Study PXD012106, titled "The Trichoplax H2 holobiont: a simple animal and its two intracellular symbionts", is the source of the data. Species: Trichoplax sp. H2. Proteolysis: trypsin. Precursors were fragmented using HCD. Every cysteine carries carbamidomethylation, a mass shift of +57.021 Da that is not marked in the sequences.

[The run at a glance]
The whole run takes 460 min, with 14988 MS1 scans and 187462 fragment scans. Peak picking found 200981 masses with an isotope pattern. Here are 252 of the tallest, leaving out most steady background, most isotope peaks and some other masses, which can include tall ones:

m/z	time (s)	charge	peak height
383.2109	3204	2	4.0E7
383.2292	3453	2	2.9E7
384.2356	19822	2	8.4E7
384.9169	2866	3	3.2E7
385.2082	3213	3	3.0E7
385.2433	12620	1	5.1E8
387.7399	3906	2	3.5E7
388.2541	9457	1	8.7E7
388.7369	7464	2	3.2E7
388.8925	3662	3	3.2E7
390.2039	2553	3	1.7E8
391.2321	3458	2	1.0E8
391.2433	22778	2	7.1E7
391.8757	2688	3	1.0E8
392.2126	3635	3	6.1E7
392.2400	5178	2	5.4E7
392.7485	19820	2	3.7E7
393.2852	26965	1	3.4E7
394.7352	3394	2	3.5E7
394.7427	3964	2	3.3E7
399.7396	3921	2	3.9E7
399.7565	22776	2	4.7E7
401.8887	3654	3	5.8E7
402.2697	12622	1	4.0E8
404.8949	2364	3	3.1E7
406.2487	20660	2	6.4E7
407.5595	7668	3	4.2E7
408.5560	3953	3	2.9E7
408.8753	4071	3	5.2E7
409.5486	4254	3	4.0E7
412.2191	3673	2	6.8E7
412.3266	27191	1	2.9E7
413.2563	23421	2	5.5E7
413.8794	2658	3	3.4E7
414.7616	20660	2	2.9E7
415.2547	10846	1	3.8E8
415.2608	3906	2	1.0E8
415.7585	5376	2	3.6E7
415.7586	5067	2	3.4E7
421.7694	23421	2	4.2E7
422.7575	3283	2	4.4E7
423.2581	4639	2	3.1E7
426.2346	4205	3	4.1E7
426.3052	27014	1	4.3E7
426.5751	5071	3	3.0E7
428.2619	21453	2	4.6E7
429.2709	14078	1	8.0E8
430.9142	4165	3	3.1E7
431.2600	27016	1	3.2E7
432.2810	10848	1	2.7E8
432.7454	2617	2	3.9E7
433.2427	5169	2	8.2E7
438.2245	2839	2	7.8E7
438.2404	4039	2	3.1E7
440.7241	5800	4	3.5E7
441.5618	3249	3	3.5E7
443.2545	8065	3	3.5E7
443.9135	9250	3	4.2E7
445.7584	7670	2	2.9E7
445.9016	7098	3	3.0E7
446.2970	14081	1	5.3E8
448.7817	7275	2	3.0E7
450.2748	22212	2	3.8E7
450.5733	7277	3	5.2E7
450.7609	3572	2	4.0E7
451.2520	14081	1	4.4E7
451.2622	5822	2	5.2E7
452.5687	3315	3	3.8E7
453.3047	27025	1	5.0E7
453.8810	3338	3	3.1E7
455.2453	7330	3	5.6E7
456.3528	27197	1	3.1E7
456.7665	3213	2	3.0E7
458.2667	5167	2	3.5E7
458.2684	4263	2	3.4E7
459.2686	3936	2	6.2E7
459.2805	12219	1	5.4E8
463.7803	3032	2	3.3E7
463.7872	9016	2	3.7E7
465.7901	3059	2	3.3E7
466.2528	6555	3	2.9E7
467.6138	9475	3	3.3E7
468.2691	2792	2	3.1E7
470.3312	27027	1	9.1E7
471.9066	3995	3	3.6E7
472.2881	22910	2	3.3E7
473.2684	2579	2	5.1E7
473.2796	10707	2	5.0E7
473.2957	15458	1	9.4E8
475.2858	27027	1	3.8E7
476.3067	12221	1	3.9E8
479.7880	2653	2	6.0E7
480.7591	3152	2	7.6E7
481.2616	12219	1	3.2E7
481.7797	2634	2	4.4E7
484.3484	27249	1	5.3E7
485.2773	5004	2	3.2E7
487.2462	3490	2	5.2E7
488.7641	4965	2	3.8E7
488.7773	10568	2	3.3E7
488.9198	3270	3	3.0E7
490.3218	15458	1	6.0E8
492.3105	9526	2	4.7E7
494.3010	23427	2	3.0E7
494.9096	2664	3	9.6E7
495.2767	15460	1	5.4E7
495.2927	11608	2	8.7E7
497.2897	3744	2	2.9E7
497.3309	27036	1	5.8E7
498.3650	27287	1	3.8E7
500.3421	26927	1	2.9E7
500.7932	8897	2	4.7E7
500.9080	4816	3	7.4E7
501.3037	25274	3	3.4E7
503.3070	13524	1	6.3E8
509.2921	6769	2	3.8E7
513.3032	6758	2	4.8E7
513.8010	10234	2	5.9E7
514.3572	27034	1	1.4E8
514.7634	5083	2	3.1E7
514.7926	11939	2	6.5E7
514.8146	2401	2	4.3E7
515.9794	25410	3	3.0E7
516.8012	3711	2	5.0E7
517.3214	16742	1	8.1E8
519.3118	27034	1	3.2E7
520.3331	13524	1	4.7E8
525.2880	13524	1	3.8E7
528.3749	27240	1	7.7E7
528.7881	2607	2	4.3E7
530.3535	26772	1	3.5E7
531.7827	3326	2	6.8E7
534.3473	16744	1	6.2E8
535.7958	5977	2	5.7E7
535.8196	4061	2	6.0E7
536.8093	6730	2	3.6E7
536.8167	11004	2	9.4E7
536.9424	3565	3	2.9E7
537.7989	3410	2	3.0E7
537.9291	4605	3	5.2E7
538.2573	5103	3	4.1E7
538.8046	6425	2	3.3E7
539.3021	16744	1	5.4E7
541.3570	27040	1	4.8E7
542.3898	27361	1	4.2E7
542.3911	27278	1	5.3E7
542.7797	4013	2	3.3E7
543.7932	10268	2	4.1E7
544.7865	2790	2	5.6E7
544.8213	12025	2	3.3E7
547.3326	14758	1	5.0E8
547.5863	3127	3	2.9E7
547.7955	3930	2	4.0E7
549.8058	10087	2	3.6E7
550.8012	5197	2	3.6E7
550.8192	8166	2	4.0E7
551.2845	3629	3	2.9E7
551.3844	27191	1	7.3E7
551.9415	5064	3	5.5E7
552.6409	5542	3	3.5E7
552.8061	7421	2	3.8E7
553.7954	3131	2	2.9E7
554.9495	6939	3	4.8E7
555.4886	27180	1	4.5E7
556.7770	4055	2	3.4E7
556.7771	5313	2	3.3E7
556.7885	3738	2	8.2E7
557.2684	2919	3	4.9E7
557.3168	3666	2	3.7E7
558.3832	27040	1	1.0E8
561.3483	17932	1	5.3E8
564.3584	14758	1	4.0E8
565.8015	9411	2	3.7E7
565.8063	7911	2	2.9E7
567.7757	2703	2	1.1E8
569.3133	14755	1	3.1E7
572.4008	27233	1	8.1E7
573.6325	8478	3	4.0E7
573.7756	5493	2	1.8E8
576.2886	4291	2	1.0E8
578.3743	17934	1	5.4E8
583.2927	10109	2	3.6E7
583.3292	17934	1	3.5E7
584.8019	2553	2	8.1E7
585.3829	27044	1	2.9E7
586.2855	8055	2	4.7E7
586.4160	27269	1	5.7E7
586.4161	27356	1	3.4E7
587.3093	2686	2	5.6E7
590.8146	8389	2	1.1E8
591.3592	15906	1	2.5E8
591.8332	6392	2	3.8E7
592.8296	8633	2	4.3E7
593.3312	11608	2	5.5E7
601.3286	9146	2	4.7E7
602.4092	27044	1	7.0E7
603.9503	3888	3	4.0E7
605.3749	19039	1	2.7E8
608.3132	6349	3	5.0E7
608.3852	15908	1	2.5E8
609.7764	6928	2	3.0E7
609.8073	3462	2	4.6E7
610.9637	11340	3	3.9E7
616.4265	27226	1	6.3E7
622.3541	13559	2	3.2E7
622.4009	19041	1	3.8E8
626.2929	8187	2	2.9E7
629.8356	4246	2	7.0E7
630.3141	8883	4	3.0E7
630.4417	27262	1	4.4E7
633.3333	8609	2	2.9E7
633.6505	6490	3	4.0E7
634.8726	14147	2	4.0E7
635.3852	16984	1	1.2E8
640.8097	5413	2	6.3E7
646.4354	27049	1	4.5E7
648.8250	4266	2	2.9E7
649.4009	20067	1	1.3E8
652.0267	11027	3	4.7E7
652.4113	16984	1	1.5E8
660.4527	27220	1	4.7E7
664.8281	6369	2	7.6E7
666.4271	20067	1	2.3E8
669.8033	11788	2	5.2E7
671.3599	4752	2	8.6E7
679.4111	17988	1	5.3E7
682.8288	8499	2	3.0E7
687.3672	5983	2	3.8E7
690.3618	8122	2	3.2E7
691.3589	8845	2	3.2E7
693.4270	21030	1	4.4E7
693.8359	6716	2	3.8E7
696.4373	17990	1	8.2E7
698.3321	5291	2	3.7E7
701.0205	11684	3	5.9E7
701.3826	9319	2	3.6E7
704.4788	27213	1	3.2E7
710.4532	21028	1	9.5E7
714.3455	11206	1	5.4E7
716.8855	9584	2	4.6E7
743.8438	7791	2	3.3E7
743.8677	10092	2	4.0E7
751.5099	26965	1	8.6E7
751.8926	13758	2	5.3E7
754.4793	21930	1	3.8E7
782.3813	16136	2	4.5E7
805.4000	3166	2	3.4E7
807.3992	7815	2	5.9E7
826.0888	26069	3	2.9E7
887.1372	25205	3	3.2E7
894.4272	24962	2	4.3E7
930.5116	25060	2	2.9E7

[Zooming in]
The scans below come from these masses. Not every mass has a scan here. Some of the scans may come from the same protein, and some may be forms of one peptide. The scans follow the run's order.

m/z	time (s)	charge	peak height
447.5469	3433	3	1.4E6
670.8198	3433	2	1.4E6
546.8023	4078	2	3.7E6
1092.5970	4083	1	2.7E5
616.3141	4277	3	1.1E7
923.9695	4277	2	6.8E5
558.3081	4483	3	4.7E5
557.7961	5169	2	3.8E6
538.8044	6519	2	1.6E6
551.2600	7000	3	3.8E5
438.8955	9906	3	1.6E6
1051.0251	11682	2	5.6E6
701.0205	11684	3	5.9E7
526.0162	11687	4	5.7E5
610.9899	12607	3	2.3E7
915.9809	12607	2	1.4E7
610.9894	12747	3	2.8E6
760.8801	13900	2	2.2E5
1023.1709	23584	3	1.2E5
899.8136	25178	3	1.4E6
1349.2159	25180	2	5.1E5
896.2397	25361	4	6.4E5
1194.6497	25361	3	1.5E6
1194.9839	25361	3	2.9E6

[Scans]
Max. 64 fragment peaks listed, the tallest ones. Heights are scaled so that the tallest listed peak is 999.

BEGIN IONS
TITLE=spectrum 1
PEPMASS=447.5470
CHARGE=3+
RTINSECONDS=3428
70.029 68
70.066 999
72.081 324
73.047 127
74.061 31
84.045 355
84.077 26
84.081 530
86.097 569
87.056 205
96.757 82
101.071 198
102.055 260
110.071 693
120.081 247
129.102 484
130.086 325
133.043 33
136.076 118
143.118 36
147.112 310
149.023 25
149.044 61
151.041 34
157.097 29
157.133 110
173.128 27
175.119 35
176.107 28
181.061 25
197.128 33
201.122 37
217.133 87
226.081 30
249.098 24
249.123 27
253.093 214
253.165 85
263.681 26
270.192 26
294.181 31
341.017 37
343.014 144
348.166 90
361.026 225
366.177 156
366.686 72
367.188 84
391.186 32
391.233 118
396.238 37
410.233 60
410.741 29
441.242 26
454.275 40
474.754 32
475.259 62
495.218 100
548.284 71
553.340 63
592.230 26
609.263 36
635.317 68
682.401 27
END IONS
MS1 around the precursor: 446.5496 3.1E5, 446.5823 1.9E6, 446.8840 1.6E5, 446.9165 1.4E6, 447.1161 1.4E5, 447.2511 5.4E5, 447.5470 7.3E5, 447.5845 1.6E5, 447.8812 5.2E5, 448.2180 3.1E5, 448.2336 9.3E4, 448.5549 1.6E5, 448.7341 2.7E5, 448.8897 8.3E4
Sequence: HDIENPSCQIK (confidence 99%)
Fragment assignments:
147.112	y1
74.061	y1²⁺
548.284	y4
635.317	y5
366.686	y6²⁺
253.093	b2
366.177	b3
495.218	b4
609.263	b5
129.102	y1-H2O
130.086	y1-NH3
348.166	b3-H2O
592.230	b5-NH3
70.066	imm(P)
84.045	imm(E-H2O)
84.081	imm(K-NH3)
86.097	imm(L/I)
87.056	imm(N)
101.071	imm(Q)
102.055	imm(E)
110.071	imm(H)
133.043	imm(C(cam))

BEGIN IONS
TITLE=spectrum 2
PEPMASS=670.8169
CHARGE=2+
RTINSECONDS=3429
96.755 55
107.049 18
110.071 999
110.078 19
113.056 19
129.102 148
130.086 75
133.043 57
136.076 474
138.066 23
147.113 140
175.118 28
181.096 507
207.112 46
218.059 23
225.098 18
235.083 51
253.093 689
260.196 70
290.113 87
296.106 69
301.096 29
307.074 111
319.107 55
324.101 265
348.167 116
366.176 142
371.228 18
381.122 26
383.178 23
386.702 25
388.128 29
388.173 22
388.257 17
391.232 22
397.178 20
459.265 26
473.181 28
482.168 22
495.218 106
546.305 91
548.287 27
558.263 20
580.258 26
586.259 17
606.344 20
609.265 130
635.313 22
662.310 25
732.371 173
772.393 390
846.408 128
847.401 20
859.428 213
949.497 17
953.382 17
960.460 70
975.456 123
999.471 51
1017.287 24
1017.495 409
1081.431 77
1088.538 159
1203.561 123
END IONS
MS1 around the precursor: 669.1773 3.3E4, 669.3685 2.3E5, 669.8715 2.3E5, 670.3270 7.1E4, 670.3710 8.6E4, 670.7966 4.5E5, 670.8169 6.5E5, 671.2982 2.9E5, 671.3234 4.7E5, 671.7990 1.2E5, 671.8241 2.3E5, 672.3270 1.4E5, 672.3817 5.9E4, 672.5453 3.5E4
The same neutral mass as scan 1, at another charge and at about the same time. Recurring here: scan 1's b2, b3, b4, b5, y1, y4 and y5.
Sequence: HDIENPSCQIK (confidence 99%)
Fragment assignments:
147.113	y1
260.196	y2
388.257	y3
548.287	y4
635.313	y5
732.371	y6
846.408	y7
975.456	y8
1088.538	y9
1203.561	y10
253.093	b2
366.176	b3
495.218	b4
609.265	b5
397.178	b7²⁺
953.382	b8
1081.431	b9
129.102	y1-H2O
130.086	y1-NH3
371.228	y3-NH3
235.083	b2-H2O
348.167	b3-H2O
388.173	b7-H2O²⁺
225.098	a2
662.310	precursor-NH3²⁺
473.181	internal PSCQ
110.071	imm(H)
133.043	imm(C(cam))
Further peaks fit a co-eluting peptide: YCGTSPESGNIR, charge 2, m/z 670.80; its peaks: y1 175.118, b2 324.101, b3 381.122, y4 459.265, b4 482.168, y7 772.393, y8 859.428, y10 1017.495

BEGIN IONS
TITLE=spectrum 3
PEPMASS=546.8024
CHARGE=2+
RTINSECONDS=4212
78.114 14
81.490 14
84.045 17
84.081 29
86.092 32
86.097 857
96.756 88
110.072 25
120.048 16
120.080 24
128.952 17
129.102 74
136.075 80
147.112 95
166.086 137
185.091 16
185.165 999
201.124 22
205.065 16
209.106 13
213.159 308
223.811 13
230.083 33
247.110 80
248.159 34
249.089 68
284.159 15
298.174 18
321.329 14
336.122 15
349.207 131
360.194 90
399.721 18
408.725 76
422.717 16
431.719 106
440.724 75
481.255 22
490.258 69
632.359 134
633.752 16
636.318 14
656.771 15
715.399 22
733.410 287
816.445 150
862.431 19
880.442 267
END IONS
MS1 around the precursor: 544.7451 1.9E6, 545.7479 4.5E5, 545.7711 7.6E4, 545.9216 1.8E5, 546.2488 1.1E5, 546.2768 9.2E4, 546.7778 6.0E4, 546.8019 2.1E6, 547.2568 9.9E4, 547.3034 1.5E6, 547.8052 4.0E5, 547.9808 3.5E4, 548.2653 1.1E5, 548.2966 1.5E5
Sequence: IVM(+15.99)TSPVTTK (confidence 99%)
Fragment assignments:
147.112	y1
248.159	y2
349.207	y3
632.359	y6
733.410	y7
880.442	y8
440.724	y8²⁺
490.258	y9²⁺
213.159	b2
360.194	b3
129.102	y1-H2O
715.399	y7-H2O
816.445	y8-CH4SO
862.431	y8-H2O
408.725	y8-CH4SO²⁺
431.719	y8-H2O²⁺
481.255	y9-H2O²⁺
185.165	a2
185.091	internal SP
201.124	internal VT
247.110	internal VM(+15.99)
249.089	internal M(+15.99)T
284.159	internal SPV
298.174	internal PVT
336.122	internal M(+15.99)TS
84.081	imm(K-NH3)
86.097	imm(L/I)

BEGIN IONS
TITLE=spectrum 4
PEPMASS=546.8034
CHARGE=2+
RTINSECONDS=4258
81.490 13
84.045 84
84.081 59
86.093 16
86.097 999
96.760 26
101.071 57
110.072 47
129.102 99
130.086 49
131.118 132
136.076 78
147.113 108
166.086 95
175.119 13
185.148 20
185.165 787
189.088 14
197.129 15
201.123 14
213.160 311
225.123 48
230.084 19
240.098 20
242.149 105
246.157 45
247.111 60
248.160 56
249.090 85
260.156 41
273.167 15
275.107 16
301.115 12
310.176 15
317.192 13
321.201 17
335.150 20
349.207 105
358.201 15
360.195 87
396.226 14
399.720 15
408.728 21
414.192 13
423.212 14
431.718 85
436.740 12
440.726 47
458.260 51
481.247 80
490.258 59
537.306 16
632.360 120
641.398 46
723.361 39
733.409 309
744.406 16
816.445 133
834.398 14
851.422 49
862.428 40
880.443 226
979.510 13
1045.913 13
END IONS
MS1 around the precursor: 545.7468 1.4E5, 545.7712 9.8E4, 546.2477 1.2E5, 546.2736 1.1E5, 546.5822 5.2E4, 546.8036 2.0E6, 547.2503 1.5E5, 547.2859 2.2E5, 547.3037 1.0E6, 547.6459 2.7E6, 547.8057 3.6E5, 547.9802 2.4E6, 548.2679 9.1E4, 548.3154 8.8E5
Same precursor as scan 3. The peaks in common include scan 3's y1, y2, y3, y6, y7, y8, y8²⁺ and y9²⁺.
Sequence: IVM(+15.99)TSPVTTK (confidence 99%)
Fragment assignments:
147.113	y1
248.160	y2
349.207	y3
273.167	y5²⁺
632.360	y6
733.409	y7
880.443	y8
440.726	y8²⁺
979.510	y9
490.258	y9²⁺
213.160	b2
360.195	b3
129.102	y1-H2O
130.086	y1-NH3
358.201	y7-H2O²⁺
816.445	y8-CH4SO
862.428	y8-H2O
408.728	y8-CH4SO²⁺
431.718	y8-H2O²⁺
458.260	y9-CH4SO²⁺
185.165	a2
189.088	internal TS
197.129	internal PV
201.123	internal VT
247.111	internal VM(+15.99)
249.090	internal M(+15.99)T
84.081	imm(K-NH3)
86.097	imm(L/I)

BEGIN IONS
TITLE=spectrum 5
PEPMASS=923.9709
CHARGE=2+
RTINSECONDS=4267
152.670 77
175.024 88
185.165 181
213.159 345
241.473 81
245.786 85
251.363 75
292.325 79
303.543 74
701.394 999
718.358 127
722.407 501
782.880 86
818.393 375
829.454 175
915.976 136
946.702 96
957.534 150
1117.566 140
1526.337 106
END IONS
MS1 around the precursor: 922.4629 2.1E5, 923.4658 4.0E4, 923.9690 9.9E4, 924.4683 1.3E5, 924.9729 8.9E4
Sequence: LVAESTECKQPLTNTR (confidence 90%)
Fragment assignments:
701.394	y6
829.454	y7
957.534	y8
1117.566	y9
213.159	b2
185.165	a2

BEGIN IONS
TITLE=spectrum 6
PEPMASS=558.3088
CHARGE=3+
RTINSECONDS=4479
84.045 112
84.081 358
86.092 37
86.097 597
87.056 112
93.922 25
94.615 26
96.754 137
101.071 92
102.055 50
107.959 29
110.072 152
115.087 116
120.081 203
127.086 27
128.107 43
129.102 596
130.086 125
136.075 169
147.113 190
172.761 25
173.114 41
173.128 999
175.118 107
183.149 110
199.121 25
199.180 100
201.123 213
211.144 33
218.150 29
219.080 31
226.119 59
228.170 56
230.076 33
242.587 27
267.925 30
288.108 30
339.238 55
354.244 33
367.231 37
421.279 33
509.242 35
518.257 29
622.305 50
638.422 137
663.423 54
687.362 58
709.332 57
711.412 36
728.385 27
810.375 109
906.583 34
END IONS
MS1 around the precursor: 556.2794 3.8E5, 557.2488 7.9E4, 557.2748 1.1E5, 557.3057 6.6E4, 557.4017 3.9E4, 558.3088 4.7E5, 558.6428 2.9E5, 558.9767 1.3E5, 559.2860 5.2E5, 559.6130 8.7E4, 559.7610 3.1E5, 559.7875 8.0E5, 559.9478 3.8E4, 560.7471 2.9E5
Sequence: SIVKPLPQTSSESTAK (confidence 99%)
Fragment assignments:
147.113	y1
218.150	y2
622.305	y6
709.332	y7
810.375	y8
518.257	y10²⁺
687.362	y13²⁺
201.123	b2
638.422	b6
728.385	b14²⁺
129.102	y1-H2O
130.086	y1-NH3
509.242	y10-H2O²⁺
173.128	a2
183.149	internal PL-CO
211.144	internal PL
226.119	internal PQ
228.170	internal VK
339.238	internal KPL
84.045	imm(E-H2O)
84.081	imm(K-NH3)
86.097	imm(L/I)
101.071	imm(Q)
102.055	imm(E)

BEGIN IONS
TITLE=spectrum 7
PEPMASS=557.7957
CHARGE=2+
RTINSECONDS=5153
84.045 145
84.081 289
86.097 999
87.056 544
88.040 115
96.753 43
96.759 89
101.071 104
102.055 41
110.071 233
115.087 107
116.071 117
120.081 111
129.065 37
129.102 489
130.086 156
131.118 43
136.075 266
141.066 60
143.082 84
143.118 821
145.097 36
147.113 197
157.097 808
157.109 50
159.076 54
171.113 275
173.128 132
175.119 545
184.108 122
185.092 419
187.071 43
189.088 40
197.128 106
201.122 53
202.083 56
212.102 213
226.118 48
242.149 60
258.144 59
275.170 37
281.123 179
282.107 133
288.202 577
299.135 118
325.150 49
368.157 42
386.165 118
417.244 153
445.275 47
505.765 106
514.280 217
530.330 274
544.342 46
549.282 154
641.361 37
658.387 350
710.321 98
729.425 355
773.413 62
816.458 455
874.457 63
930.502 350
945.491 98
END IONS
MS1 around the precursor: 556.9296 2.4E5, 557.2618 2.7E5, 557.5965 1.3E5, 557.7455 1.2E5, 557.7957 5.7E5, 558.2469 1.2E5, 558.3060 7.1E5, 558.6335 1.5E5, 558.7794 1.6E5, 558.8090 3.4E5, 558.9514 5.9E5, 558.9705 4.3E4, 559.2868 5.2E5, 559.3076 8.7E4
Sequence: SPNSAQLELR (confidence 99%)
Fragment assignments:
175.119	y1
288.202	y2
417.244	y3
530.330	y4
658.387	y5
729.425	y6
816.458	y7
930.502	y8
514.280	y9²⁺
185.092	b2
299.135	b3
386.165	b4
157.109	y1-H2O
641.361	y5-NH3
505.765	y9-NH3²⁺
281.123	b3-H2O
282.107	b3-NH3
368.157	b4-H2O
157.097	a2
549.282	precursor-NH3²⁺
141.066	internal SA-H2O
159.076	internal SA
184.108	internal PN-CO
202.083	internal NS
212.102	internal PN
242.149	internal QL
84.045	imm(E-H2O)
86.097	imm(L/I)
87.056	imm(N)
101.071	imm(Q)
102.055	imm(E)

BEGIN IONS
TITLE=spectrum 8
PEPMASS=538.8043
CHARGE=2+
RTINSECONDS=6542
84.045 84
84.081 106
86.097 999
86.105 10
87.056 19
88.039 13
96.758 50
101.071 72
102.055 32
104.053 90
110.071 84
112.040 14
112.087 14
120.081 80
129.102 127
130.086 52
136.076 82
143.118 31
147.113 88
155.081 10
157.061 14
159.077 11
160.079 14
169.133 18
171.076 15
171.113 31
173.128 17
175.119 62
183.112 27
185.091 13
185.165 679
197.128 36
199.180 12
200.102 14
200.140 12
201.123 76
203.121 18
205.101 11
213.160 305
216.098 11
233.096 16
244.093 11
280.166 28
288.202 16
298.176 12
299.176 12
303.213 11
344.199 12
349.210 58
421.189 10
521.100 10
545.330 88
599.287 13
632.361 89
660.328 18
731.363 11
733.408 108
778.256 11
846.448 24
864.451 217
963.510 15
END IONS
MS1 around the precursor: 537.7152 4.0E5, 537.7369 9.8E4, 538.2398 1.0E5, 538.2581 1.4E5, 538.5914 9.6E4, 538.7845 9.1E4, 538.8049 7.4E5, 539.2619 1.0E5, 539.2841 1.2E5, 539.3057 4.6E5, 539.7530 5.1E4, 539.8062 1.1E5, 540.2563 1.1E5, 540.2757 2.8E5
Against scan 3, this peptide measures about 16.00 Da lighter. The peaks in common include that scan's b2, y1, y3, y6 and y7. Shifted by that mass: that scan's b3 to 344.199, y8 to 864.451.
Sequence: IVMTSPVTTK (confidence 99%)
Fragment assignments:
147.113	y1
349.210	y3
545.330	y5
632.361	y6
733.408	y7
864.451	y8
963.510	y9
213.160	b2
344.199	b3
129.102	y1-H2O
130.086	y1-NH3
846.448	y8-H2O
185.165	a2
169.133	internal PV-CO
173.128	internal VT-CO
183.112	internal VT-H2O
185.091	internal SP
197.128	internal PV
201.123	internal VT
205.101	internal MT-CO
233.096	internal MT
280.166	internal PVT-H2O
298.176	internal PVT
84.081	imm(K-NH3)
86.097	imm(L/I)
104.053	imm(M)

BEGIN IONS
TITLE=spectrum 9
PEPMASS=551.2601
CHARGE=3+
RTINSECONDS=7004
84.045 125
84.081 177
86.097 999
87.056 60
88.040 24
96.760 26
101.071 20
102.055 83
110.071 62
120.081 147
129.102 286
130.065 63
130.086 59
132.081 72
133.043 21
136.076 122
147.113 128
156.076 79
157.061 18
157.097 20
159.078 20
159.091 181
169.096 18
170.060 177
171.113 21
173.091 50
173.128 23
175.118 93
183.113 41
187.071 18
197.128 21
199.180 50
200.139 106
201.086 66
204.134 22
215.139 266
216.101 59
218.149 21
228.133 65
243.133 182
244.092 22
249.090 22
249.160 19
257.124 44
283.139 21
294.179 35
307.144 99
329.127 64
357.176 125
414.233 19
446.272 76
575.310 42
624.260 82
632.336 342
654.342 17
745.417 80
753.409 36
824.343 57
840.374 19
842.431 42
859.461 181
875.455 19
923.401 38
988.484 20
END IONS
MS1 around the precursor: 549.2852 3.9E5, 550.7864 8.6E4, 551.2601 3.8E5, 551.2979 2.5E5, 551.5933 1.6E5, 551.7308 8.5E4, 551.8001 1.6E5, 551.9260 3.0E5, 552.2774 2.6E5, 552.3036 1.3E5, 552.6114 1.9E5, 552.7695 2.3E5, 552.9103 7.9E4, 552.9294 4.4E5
Sequence: WEGDKLVAESTECK (confidence 90%)
Fragment assignments:
147.113	y1
307.144	y2
624.260	y5
824.343	y7
923.401	y8
129.102	y1-H2O
130.086	y1-NH3
414.233	internal GDKL
84.045	imm(E-H2O)
84.081	imm(K-NH3)
86.097	imm(L/I)
88.040	imm(D)
102.055	imm(E)
133.043	imm(C(cam))
159.091	imm(W)
Further peaks fit a co-eluting peptide: LENLGESALR, charge 2, m/z 551.30; its peaks: y1 175.118, b2 243.133, b3 357.176, y4 446.272, y5 575.310, y6 632.336, y7 745.417, y8 859.461

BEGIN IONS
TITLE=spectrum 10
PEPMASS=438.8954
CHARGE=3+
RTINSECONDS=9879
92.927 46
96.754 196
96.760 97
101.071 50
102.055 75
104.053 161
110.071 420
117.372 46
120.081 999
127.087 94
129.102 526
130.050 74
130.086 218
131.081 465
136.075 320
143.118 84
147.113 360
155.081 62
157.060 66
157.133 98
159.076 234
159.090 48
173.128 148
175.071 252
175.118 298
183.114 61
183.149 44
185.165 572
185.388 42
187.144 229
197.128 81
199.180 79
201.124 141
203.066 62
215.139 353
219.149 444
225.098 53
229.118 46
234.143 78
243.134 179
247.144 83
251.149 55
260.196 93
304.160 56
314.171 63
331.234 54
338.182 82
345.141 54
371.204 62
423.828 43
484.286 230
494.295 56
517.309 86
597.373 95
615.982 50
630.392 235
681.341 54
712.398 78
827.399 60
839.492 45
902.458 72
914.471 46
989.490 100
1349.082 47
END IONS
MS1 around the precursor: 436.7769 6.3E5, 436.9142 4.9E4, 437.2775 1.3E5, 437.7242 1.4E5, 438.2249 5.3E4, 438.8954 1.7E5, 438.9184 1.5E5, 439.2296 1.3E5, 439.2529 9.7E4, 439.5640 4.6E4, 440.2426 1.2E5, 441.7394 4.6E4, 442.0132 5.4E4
Sequence: SAIEAMDILHSK (confidence 99%)
Fragment assignments:
147.113	y1
234.143	y2
371.204	y3
484.286	y4
597.373	y5
712.398	y6
914.471	y8
159.076	b2
129.102	y1-H2O
130.086	y1-NH3
131.081	a2
314.171	internal AIE
338.182	internal LHS
102.055	imm(E)
104.053	imm(M)
110.071	imm(H)

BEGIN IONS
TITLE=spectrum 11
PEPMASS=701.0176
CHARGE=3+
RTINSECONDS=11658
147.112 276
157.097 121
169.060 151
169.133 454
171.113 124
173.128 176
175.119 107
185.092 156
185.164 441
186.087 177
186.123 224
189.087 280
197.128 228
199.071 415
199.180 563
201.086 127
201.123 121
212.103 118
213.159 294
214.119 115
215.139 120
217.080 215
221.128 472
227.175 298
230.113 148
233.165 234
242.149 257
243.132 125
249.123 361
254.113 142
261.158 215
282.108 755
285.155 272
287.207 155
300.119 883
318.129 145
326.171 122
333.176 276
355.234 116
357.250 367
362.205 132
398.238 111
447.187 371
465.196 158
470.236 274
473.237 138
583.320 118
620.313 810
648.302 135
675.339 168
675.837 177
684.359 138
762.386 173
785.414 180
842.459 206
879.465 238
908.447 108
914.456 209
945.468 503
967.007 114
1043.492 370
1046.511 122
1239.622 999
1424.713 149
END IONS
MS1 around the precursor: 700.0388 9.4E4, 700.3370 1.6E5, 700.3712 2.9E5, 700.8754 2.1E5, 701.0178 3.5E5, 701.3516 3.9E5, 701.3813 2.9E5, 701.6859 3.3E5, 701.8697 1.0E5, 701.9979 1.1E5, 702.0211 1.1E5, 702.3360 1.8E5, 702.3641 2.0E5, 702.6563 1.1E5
Sequence: DTTFIVGQPVEETTLHGEK (confidence 99%)
Fragment assignments:
147.112	y1
333.176	y3
470.236	y4
583.320	y5
684.359	y6
785.414	y7
914.456	y8
1043.492	y9
1239.622	y11
620.313	y11²⁺
1424.713	y13
762.386	y14²⁺
217.080	b2
318.129	b3
465.196	b4
675.339	y12-H2O²⁺
199.071	b2-H2O
300.119	b3-H2O
447.187	b4-H2O
189.087	a2
157.097	internal VG
169.133	internal PV-CO
185.164	internal IV-CO
186.087	internal GQ
197.128	internal PV
213.159	internal IV
215.139	internal TL
221.128	internal TF-CO
233.165	internal FI-CO
249.123	internal TF
261.158	internal FI
285.155	internal VGQ
326.171	internal PVE
362.205	internal TFI
398.238	internal IVGQ
675.837	y12-H2O²⁺ isotope

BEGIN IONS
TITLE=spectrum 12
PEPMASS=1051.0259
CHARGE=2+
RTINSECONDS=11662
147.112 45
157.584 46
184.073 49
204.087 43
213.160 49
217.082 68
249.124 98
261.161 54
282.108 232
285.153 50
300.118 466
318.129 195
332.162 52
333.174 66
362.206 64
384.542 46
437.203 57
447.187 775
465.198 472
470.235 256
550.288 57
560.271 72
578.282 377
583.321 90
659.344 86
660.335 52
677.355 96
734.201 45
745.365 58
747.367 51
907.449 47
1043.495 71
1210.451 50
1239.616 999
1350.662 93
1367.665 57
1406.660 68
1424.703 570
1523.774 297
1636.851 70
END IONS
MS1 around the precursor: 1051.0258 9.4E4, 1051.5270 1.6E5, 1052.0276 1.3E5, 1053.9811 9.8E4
Same neutral mass as scan 11, at another charge and at about the same time. Shared peaks include that scan's b4, y1, y3, y4, y5, y9, y11 and y13.
Sequence: DTTFIVGQPVEETTLHGEK (confidence 99%)
Fragment assignments:
147.112	y1
333.174	y3
470.235	y4
583.321	y5
1043.495	y9
1239.616	y11
1367.665	y12
1424.703	y13
1523.774	y14
1636.851	y15
217.082	b2
318.129	b3
465.198	b4
578.282	b5
677.355	b6
1350.662	y12-NH3
300.118	b3-H2O
447.187	b4-H2O
560.271	b5-H2O
659.344	b6-H2O
437.203	a4
550.288	a5
213.160	internal IV
249.124	internal TF
261.161	internal FI
285.153	internal VGQ
362.206	internal TFI

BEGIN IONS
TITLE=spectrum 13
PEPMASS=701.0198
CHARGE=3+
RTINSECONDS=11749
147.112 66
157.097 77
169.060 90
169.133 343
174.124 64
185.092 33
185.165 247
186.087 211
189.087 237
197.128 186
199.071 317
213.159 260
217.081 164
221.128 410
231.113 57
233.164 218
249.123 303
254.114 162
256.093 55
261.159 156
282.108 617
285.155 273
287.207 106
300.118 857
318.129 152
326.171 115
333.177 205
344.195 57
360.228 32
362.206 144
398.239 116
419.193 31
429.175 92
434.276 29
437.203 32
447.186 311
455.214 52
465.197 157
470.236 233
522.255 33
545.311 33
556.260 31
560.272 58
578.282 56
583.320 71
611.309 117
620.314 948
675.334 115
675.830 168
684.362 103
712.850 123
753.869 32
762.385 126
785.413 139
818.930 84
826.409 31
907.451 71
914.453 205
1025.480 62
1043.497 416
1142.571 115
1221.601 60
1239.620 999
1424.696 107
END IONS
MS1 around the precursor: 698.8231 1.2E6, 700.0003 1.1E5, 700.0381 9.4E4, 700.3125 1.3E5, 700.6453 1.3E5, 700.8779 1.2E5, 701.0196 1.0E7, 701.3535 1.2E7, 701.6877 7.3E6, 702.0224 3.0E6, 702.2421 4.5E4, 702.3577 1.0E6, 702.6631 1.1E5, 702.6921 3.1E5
The same neutral mass as scan 12, in a different charge state. The peaks in common include scan 12's b5, y1, y3, y4, y5, y9, y11 and y13.
Sequence: DTTFIVGQPVEETTLHGEK (confidence 99%)
Fragment assignments:
147.112	y1
333.177	y3
470.236	y4
583.320	y5
684.362	y6
785.413	y7
914.453	y8
1043.497	y9
522.255	y9²⁺
1142.571	y10
1239.620	y11
620.314	y11²⁺
1424.696	y13
712.850	y13²⁺
762.385	y14²⁺
818.930	y15²⁺
217.081	b2
318.129	b3
465.197	b4
578.282	b5
1025.480	y9-H2O
1221.601	y11-H2O
611.309	y11-H2O²⁺
675.334	y12-H2O²⁺
675.830	y12-NH3²⁺
753.869	y14-NH3²⁺
199.071	b2-H2O
300.118	b3-H2O
447.186	b4-H2O
560.272	b5-H2O
189.087	a2
437.203	a4
157.097	internal VG
169.133	internal PV-CO
185.165	internal IV-CO
186.087	internal GQ
197.128	internal PV
213.159	internal IV
221.128	internal TF-CO
231.113	internal TF-H2O
233.164	internal FI-CO
249.123	internal TF
261.159	internal FI
285.155	internal VGQ
326.171	internal PVE
344.195	internal TFI-H2O
360.228	internal FIV
362.206	internal TFI
398.239	internal IVGQ
455.214	internal PVEE
556.260	internal PVEET

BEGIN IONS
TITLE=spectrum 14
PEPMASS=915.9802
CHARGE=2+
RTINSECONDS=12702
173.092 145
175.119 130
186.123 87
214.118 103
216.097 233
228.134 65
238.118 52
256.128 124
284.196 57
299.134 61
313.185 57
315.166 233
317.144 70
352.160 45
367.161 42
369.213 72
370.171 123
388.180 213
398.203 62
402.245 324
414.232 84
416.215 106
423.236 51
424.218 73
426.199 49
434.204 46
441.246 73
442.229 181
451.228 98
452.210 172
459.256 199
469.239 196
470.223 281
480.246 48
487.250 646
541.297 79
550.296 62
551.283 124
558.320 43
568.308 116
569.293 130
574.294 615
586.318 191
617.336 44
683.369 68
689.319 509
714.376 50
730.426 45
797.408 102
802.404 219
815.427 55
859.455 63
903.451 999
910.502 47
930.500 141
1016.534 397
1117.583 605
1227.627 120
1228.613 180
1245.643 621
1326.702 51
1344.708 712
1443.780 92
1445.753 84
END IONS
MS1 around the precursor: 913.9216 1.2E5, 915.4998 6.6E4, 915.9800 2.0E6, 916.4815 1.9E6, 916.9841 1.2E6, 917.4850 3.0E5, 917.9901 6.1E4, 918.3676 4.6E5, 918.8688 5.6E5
Sequence: ATTNVVQTITIDGDNIR (confidence 99%)
Fragment assignments:
175.119	y1
402.245	y3
574.294	y5
689.319	y6
802.404	y7
903.451	y8
1016.534	y9
1117.583	y10
1245.643	y11
1344.708	y12
1443.780	y13
173.092	b2
388.180	b4
487.250	b5
586.318	b6
714.376	b7
815.427	b8
1227.627	y11-H2O
1228.613	y11-NH3
1326.702	y12-H2O
256.128	b3-H2O
370.171	b4-H2O
469.239	b5-H2O
470.223	b5-NH3
568.308	b6-H2O
569.293	b6-NH3
797.408	b8-H2O
910.502	b9-H2O
459.256	a5
558.320	a6
186.123	internal NV-CO
214.118	internal NV
216.097	internal TN
228.134	internal VQ
299.134	internal TTN-H2O
313.185	internal NVV
315.166	internal TNV
317.144	internal TTN
414.232	internal TNVV
416.215	internal TTNV
441.246	internal NVVQ

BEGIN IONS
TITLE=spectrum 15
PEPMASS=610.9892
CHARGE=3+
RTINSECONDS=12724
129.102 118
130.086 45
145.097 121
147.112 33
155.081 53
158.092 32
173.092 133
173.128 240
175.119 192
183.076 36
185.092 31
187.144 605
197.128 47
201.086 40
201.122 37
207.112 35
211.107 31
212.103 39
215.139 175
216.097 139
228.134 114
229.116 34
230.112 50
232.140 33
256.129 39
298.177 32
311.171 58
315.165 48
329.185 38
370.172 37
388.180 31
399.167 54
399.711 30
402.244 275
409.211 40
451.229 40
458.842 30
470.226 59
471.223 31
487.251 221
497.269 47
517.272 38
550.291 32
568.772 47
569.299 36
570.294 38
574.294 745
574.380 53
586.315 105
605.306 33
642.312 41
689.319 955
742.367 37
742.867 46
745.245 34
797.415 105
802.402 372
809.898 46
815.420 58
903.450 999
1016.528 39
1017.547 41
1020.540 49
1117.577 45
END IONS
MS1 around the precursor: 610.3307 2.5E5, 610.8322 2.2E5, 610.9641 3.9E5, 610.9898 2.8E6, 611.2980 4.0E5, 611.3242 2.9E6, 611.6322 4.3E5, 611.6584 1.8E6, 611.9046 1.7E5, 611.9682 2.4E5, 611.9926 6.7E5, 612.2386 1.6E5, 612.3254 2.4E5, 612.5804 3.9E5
Same neutral mass as scan 14, at another charge and at about the same time. Recurring here: scan 14's y1, y3, y5, y6, y7, y8, y9 and y10.
Sequence: ATTNVVQTITIDGDNIR (confidence 99%)
Fragment assignments:
175.119	y1
402.244	y3
517.272	y4
574.294	y5
689.319	y6
802.402	y7
903.450	y8
1016.528	y9
1117.577	y10
173.092	b2
388.180	b4
487.251	b5
586.315	b6
815.420	b8
158.092	y1-NH3
550.291	y10-H2O²⁺
155.081	b2-H2O
256.129	b3-H2O
370.172	b4-H2O
470.226	b5-NH3
569.299	b6-NH3
797.415	b8-H2O
145.097	a2
605.306	precursor-NH3³⁺
187.144	internal TI-CO
197.128	internal TI-H2O
201.122	internal ID-CO
212.103	internal QT-H2O
215.139	internal TI
216.097	internal TN
228.134	internal VQ
229.116	internal ID
230.112	internal QT
315.165	internal TNV

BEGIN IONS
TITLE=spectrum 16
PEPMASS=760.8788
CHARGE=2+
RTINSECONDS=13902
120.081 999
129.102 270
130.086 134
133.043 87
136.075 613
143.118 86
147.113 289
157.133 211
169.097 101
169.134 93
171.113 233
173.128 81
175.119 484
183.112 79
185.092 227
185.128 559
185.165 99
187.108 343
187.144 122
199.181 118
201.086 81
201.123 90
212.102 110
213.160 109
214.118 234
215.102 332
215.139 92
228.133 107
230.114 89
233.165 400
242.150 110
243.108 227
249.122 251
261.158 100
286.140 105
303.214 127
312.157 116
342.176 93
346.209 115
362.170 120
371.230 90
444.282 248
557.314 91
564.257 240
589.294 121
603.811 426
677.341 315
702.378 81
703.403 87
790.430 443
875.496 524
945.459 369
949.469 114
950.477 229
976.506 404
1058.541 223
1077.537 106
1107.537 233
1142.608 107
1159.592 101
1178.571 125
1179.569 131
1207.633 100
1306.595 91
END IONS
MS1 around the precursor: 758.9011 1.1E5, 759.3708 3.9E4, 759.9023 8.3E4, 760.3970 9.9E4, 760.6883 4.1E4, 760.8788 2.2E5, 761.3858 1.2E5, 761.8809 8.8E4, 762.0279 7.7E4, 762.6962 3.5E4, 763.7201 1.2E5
Sequence: DVFTLDQLNEAQK (confidence 90%)
Fragment assignments:
147.113	y1
346.209	y3
589.294	y5
702.378	y6
945.459	y8
1058.541	y9
1159.592	y10
215.102	b2
362.170	b3
129.102	y1-H2O
130.086	y1-NH3
187.108	a2
120.081	imm(F)

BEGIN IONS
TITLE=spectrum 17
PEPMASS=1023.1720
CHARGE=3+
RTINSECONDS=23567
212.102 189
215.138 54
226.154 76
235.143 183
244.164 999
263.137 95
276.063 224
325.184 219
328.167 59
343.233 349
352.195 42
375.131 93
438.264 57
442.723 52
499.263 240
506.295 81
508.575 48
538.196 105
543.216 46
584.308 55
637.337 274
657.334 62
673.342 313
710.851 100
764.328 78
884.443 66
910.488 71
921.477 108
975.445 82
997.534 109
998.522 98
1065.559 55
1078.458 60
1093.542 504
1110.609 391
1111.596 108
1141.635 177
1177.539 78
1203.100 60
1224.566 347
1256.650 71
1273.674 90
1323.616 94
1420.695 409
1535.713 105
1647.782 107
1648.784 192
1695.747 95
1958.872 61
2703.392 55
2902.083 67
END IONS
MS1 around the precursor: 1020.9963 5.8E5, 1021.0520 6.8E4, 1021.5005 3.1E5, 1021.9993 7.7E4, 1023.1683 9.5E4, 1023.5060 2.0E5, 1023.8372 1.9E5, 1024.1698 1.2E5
Sequence: SLKETNPNLIYVCDPVMGDNGIMYVPK (confidence 99%)
Fragment assignments:
244.164	y2
343.233	y3
506.295	y4
637.337	y5
921.477	y8
1093.542	y10
1224.566	y11
1323.616	y12
1420.695	y13
710.851	y13²⁺
1535.713	y14
1695.747	y15
673.342	b6
884.443	b8
442.723	b8²⁺
997.534	b9
499.263	b9²⁺
1110.609	b10
1273.674	b11
1647.782	b14
226.154	y2-H2O
328.167	b6-H2O²⁺
1256.650	b11-NH3
212.102	internal NP
235.143	internal YV-CO
263.137	internal YV
276.063	internal CD
325.184	internal PNL
375.131	internal VCD
538.196	internal YVCD
1648.784	b14 isotope

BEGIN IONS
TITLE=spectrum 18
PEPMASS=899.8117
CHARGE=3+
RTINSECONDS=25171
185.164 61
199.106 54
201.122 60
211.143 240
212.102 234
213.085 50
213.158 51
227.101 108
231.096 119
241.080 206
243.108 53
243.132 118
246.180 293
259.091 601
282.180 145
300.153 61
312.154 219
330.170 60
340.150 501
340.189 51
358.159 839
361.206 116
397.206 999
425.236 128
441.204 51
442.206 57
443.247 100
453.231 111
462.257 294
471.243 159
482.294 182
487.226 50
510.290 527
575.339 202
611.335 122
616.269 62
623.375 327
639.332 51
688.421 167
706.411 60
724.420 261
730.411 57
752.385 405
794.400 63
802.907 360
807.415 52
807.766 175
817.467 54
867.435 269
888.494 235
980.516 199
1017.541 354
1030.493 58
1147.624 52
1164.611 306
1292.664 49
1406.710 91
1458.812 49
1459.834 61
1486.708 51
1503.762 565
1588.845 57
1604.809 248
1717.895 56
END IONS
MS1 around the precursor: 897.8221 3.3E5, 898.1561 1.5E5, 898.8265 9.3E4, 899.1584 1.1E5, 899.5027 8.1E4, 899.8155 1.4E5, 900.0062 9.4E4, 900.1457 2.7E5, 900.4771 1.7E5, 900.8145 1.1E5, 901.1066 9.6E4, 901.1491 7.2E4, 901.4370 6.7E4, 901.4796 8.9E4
Sequence: EEVIPLADIITPNQFEAEILTDVK (confidence 99%)
Fragment assignments:
246.180	y2
361.206	y3
462.257	y4
575.339	y5
688.421	y6
817.467	y7
888.494	y8
1017.541	y9
1164.611	y10
1292.664	y11
1406.710	y12
1503.762	y13
752.385	y13²⁺
1604.809	y14
802.907	y14²⁺
1717.895	y15
259.091	b2
358.159	b3
471.243	b4
867.435	b8
980.516	b9
794.400	y14-NH3²⁺
241.080	b2-H2O
340.150	b3-H2O
453.231	b4-H2O
231.096	a2
443.247	a4
185.164	internal VI-CO
199.106	internal TP
211.143	internal IP
212.102	internal PN
213.158	internal VI
243.108	internal NQ
243.132	internal EI
282.180	internal PLA
300.153	internal LAD
397.206	internal PLAD
441.204	internal TPNQ
487.226	internal PNQF
510.290	internal PLADI
616.269	internal PNQFE
623.375	internal PLADII

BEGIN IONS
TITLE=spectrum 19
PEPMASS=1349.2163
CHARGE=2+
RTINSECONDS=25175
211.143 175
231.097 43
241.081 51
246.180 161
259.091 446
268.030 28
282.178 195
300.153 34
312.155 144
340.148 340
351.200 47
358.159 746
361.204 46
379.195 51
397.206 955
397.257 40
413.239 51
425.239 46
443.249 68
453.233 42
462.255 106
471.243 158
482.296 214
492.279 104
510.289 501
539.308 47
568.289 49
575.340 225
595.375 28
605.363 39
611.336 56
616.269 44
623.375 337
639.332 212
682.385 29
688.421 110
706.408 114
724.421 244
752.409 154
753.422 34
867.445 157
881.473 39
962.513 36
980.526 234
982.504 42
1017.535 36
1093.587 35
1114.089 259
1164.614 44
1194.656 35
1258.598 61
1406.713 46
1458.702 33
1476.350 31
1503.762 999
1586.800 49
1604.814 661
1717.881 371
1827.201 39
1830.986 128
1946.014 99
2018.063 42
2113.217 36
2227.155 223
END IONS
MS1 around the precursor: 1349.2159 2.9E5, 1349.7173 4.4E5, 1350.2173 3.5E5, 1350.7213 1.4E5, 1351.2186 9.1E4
Same neutral mass as scan 18, in a different charge state and at about the same time. Recurring here: scan 18's y5, y6, y9, y10, y12, y13, y14 and y15.
Sequence: EEVIPLADIITPNQFEAEILTDVK (confidence 98%)
Fragment assignments:
246.180	y2
361.204	y3
462.255	y4
575.340	y5
688.421	y6
1017.535	y9
1164.614	y10
1406.713	y12
1503.762	y13
1604.814	y14
1717.881	y15
1830.986	y16
1946.014	y17
2227.155	y20
1114.089	y20²⁺
259.091	b2
358.159	b3
471.243	b4
568.289	b5
752.409	b7
867.445	b8
980.526	b9
1194.656	b11
1586.800	y14-H2O
241.081	b2-H2O
340.148	b3-H2O
453.233	b4-H2O
962.513	b9-H2O
231.097	a2
443.249	a4
724.421	a7
211.143	internal IP
282.178	internal PLA
300.153	internal LAD
397.206	internal PLAD
413.239	internal LADI
510.289	internal PLADI
616.269	internal PNQFE
623.375	internal PLADII

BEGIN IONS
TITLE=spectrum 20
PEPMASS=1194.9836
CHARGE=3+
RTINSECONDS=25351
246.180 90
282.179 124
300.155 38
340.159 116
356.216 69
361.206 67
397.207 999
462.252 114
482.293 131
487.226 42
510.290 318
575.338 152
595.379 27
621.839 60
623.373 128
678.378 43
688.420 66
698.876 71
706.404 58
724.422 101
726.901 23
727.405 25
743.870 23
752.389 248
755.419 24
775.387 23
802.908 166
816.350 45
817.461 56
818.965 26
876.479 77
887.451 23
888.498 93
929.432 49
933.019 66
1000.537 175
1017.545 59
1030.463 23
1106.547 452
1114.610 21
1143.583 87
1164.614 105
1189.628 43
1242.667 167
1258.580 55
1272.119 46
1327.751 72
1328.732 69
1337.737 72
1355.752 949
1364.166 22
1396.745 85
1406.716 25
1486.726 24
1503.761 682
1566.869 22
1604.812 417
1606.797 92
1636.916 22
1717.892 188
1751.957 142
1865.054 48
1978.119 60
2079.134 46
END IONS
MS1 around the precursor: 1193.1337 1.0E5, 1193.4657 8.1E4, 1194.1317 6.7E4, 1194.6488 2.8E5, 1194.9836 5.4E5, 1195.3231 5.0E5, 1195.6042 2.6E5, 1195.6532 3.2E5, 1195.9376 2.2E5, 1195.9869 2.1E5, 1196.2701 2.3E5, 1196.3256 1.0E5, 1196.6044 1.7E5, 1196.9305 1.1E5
Sequence: ELLPIYREEVIPLADIITPNQFEAEILTDVK at M+1 (confidence 99%)
Fragment assignments:
246.180	y2
361.206	y3
462.252	y4
575.338	y5
688.420	y6
817.461	y7
888.498	y8
1017.545	y9
1164.614	y10
1406.716	y12
1503.761	y13
752.389	y13²⁺
1604.812	y14
802.908	y14²⁺
1717.892	y15
356.216	b3
1242.667	b10
621.839	b10²⁺
1355.752	b11
678.378	b11²⁺
726.901	b12²⁺
1636.916	b14
818.965	b14²⁺
1751.957	b15
876.479	b15²⁺
1865.054	b16
933.019	b16²⁺
1978.119	b17
1486.726	y13-NH3
743.870	y13-NH3²⁺
1337.737	b11-H2O
1327.751	a11
282.179	internal PLA
300.155	internal LAD
340.159	internal PNQ
397.207	internal PLAD
487.226	internal PNQF
510.290	internal PLADI
623.373	internal PLADII
727.405	b12²⁺ isotope

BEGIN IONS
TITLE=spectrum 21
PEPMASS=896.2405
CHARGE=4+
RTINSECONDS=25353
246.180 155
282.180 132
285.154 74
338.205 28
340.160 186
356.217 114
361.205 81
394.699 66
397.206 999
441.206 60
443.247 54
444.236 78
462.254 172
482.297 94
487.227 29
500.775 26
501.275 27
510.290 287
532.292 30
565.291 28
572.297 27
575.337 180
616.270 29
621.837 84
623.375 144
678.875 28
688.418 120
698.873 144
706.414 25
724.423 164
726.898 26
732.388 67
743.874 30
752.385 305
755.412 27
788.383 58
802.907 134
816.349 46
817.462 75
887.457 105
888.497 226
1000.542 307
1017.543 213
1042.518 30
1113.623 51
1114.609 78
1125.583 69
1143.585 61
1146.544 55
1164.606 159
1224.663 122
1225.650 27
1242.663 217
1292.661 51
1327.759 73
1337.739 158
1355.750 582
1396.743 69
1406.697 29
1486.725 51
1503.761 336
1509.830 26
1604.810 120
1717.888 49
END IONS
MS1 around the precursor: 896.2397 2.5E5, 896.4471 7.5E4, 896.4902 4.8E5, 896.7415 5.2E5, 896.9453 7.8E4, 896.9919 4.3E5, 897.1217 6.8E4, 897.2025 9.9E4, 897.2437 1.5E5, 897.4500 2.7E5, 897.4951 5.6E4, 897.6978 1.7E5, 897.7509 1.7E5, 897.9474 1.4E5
Relative to scan 19, this peptide measures about 884.51 Da heavier. Recurring here: that scan's y5, y6, y9, y10, y12, y13, y14 and y15. Moved by the same mass: scan 19's b2 to 1143.585 (b9 here), b3 to 1242.663 (b10 here), b4 to 1355.750 (b11 here).
Sequence: ELLPIYREEVIPLADIITPNQFEAEILTDVK (confidence 99%)
Fragment assignments:
246.180	y2
361.205	y3
462.254	y4
575.337	y5
688.418	y6
817.462	y7
888.497	y8
1017.543	y9
1164.606	y10
1292.661	y11
1406.697	y12
1503.761	y13
752.385	y13²⁺
1604.810	y14
802.907	y14²⁺
1717.888	y15
356.217	b3
1143.585	b9
572.297	b9²⁺
1242.663	b10
621.837	b10²⁺
1355.750	b11
726.898	b12²⁺
1486.725	y13-NH3
743.874	y13-NH3²⁺
338.205	b3-H2O
1125.583	b9-H2O
1224.663	b10-H2O
1225.650	b10-NH3
1337.739	b11-H2O
1327.759	a11
282.180	internal PLA
340.160	internal PNQ
397.206	internal PLAD
441.206	internal TPNQ
443.247	internal DIIT
487.227	internal PNQF
510.290	internal PLADI
616.270	internal PNQFE
623.375	internal PLADII
788.383	internal PIYREE

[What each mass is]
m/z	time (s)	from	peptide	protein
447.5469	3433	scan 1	HDIENPSCQIK	Pyridoxal kinase (B3RX60)
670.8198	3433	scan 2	HDIENPSCQIK	Pyridoxal kinase (B3RX60)
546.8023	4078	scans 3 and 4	IVM(+15.99)TSPVTTK	Lipocalin/cytosolic fatty-acid binding domain-containing protein (B3S4H0)
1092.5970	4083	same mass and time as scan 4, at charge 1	IVM(+15.99)TSPVTTK	Lipocalin/cytosolic fatty-acid binding domain-containing protein (B3S4H0)
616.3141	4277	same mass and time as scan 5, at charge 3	LVAESTECKQPLTNTR	Lipocalin/cytosolic fatty-acid binding domain-containing protein (B3S4H0)
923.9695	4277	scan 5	LVAESTECKQPLTNTR	Lipocalin/cytosolic fatty-acid binding domain-containing protein (B3S4H0)
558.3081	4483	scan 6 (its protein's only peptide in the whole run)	SIVKPLPQTSSESTAK	Uncharacterized protein (B3S1Y1) (rests on one peptide)
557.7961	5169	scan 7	SPNSAQLELR	Pyridoxal kinase (B3RX60)
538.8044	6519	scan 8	IVMTSPVTTK	Lipocalin/cytosolic fatty-acid binding domain-containing protein (B3S4H0)
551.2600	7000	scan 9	WEGDKLVAESTECK	Lipocalin/cytosolic fatty-acid binding domain-containing protein (B3S4H0)
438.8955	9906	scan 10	SAIEAMDILHSK	Pyridoxal kinase (B3RX60)
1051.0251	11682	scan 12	DTTFIVGQPVEETTLHGEK	Lipocalin/cytosolic fatty-acid binding domain-containing protein (B3S4H0)
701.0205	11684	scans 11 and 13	DTTFIVGQPVEETTLHGEK	Lipocalin/cytosolic fatty-acid binding domain-containing protein (B3S4H0)
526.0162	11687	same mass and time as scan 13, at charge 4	DTTFIVGQPVEETTLHGEK	Lipocalin/cytosolic fatty-acid binding domain-containing protein (B3S4H0)
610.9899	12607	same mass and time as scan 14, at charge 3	ATTNVVQTITIDGDNIR	Lipocalin/cytosolic fatty-acid binding domain-containing protein (B3S4H0)
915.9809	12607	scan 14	ATTNVVQTITIDGDNIR	Lipocalin/cytosolic fatty-acid binding domain-containing protein (B3S4H0)
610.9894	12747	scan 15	ATTNVVQTITIDGDNIR	Lipocalin/cytosolic fatty-acid binding domain-containing protein (B3S4H0)
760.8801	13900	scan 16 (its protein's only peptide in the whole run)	DVFTLDQLNEAQK	AAA+ ATPase domain-containing protein (B3RY76) (rests on one peptide)
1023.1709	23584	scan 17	SLKETNPNLIYVCDPVMGDNGIMYVPK	Pyridoxal kinase (B3RX60)
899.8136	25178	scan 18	EEVIPLADIITPNQFEAEILTDVK	Pyridoxal kinase (B3RX60)
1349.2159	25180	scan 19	EEVIPLADIITPNQFEAEILTDVK	Pyridoxal kinase (B3RX60)
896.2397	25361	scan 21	ELLPIYREEVIPLADIITPNQFEAEILTDVK	Pyridoxal kinase (B3RX60)
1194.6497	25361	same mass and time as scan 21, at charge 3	ELLPIYREEVIPLADIITPNQFEAEILTDVK	Pyridoxal kinase (B3RX60)
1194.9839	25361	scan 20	ELLPIYREEVIPLADIITPNQFEAEILTDVK at M+1	Pyridoxal kinase (B3RX60)

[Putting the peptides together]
- Scans 1, 2, 7, 10, 17, 18, 19, 20 and 21: 6 peptides of Pyridoxal kinase (TRIADDRAFT_25994, B3RX60, Trichoplax adhaerens). These scans cover residues 99-156, 162-173, 271-280 and 286-296 of its 300 residues.
- Scans 3, 4, 5, 8, 9, 11, 12, 13, 14 and 15: 5 peptides of Lipocalin/cytosolic fatty-acid binding domain-containing protein (TRIADDRAFT_64164, B3S4H0, Trichoplax adhaerens). These scans cover residues 27-72 and 79-99 of its 120 residues.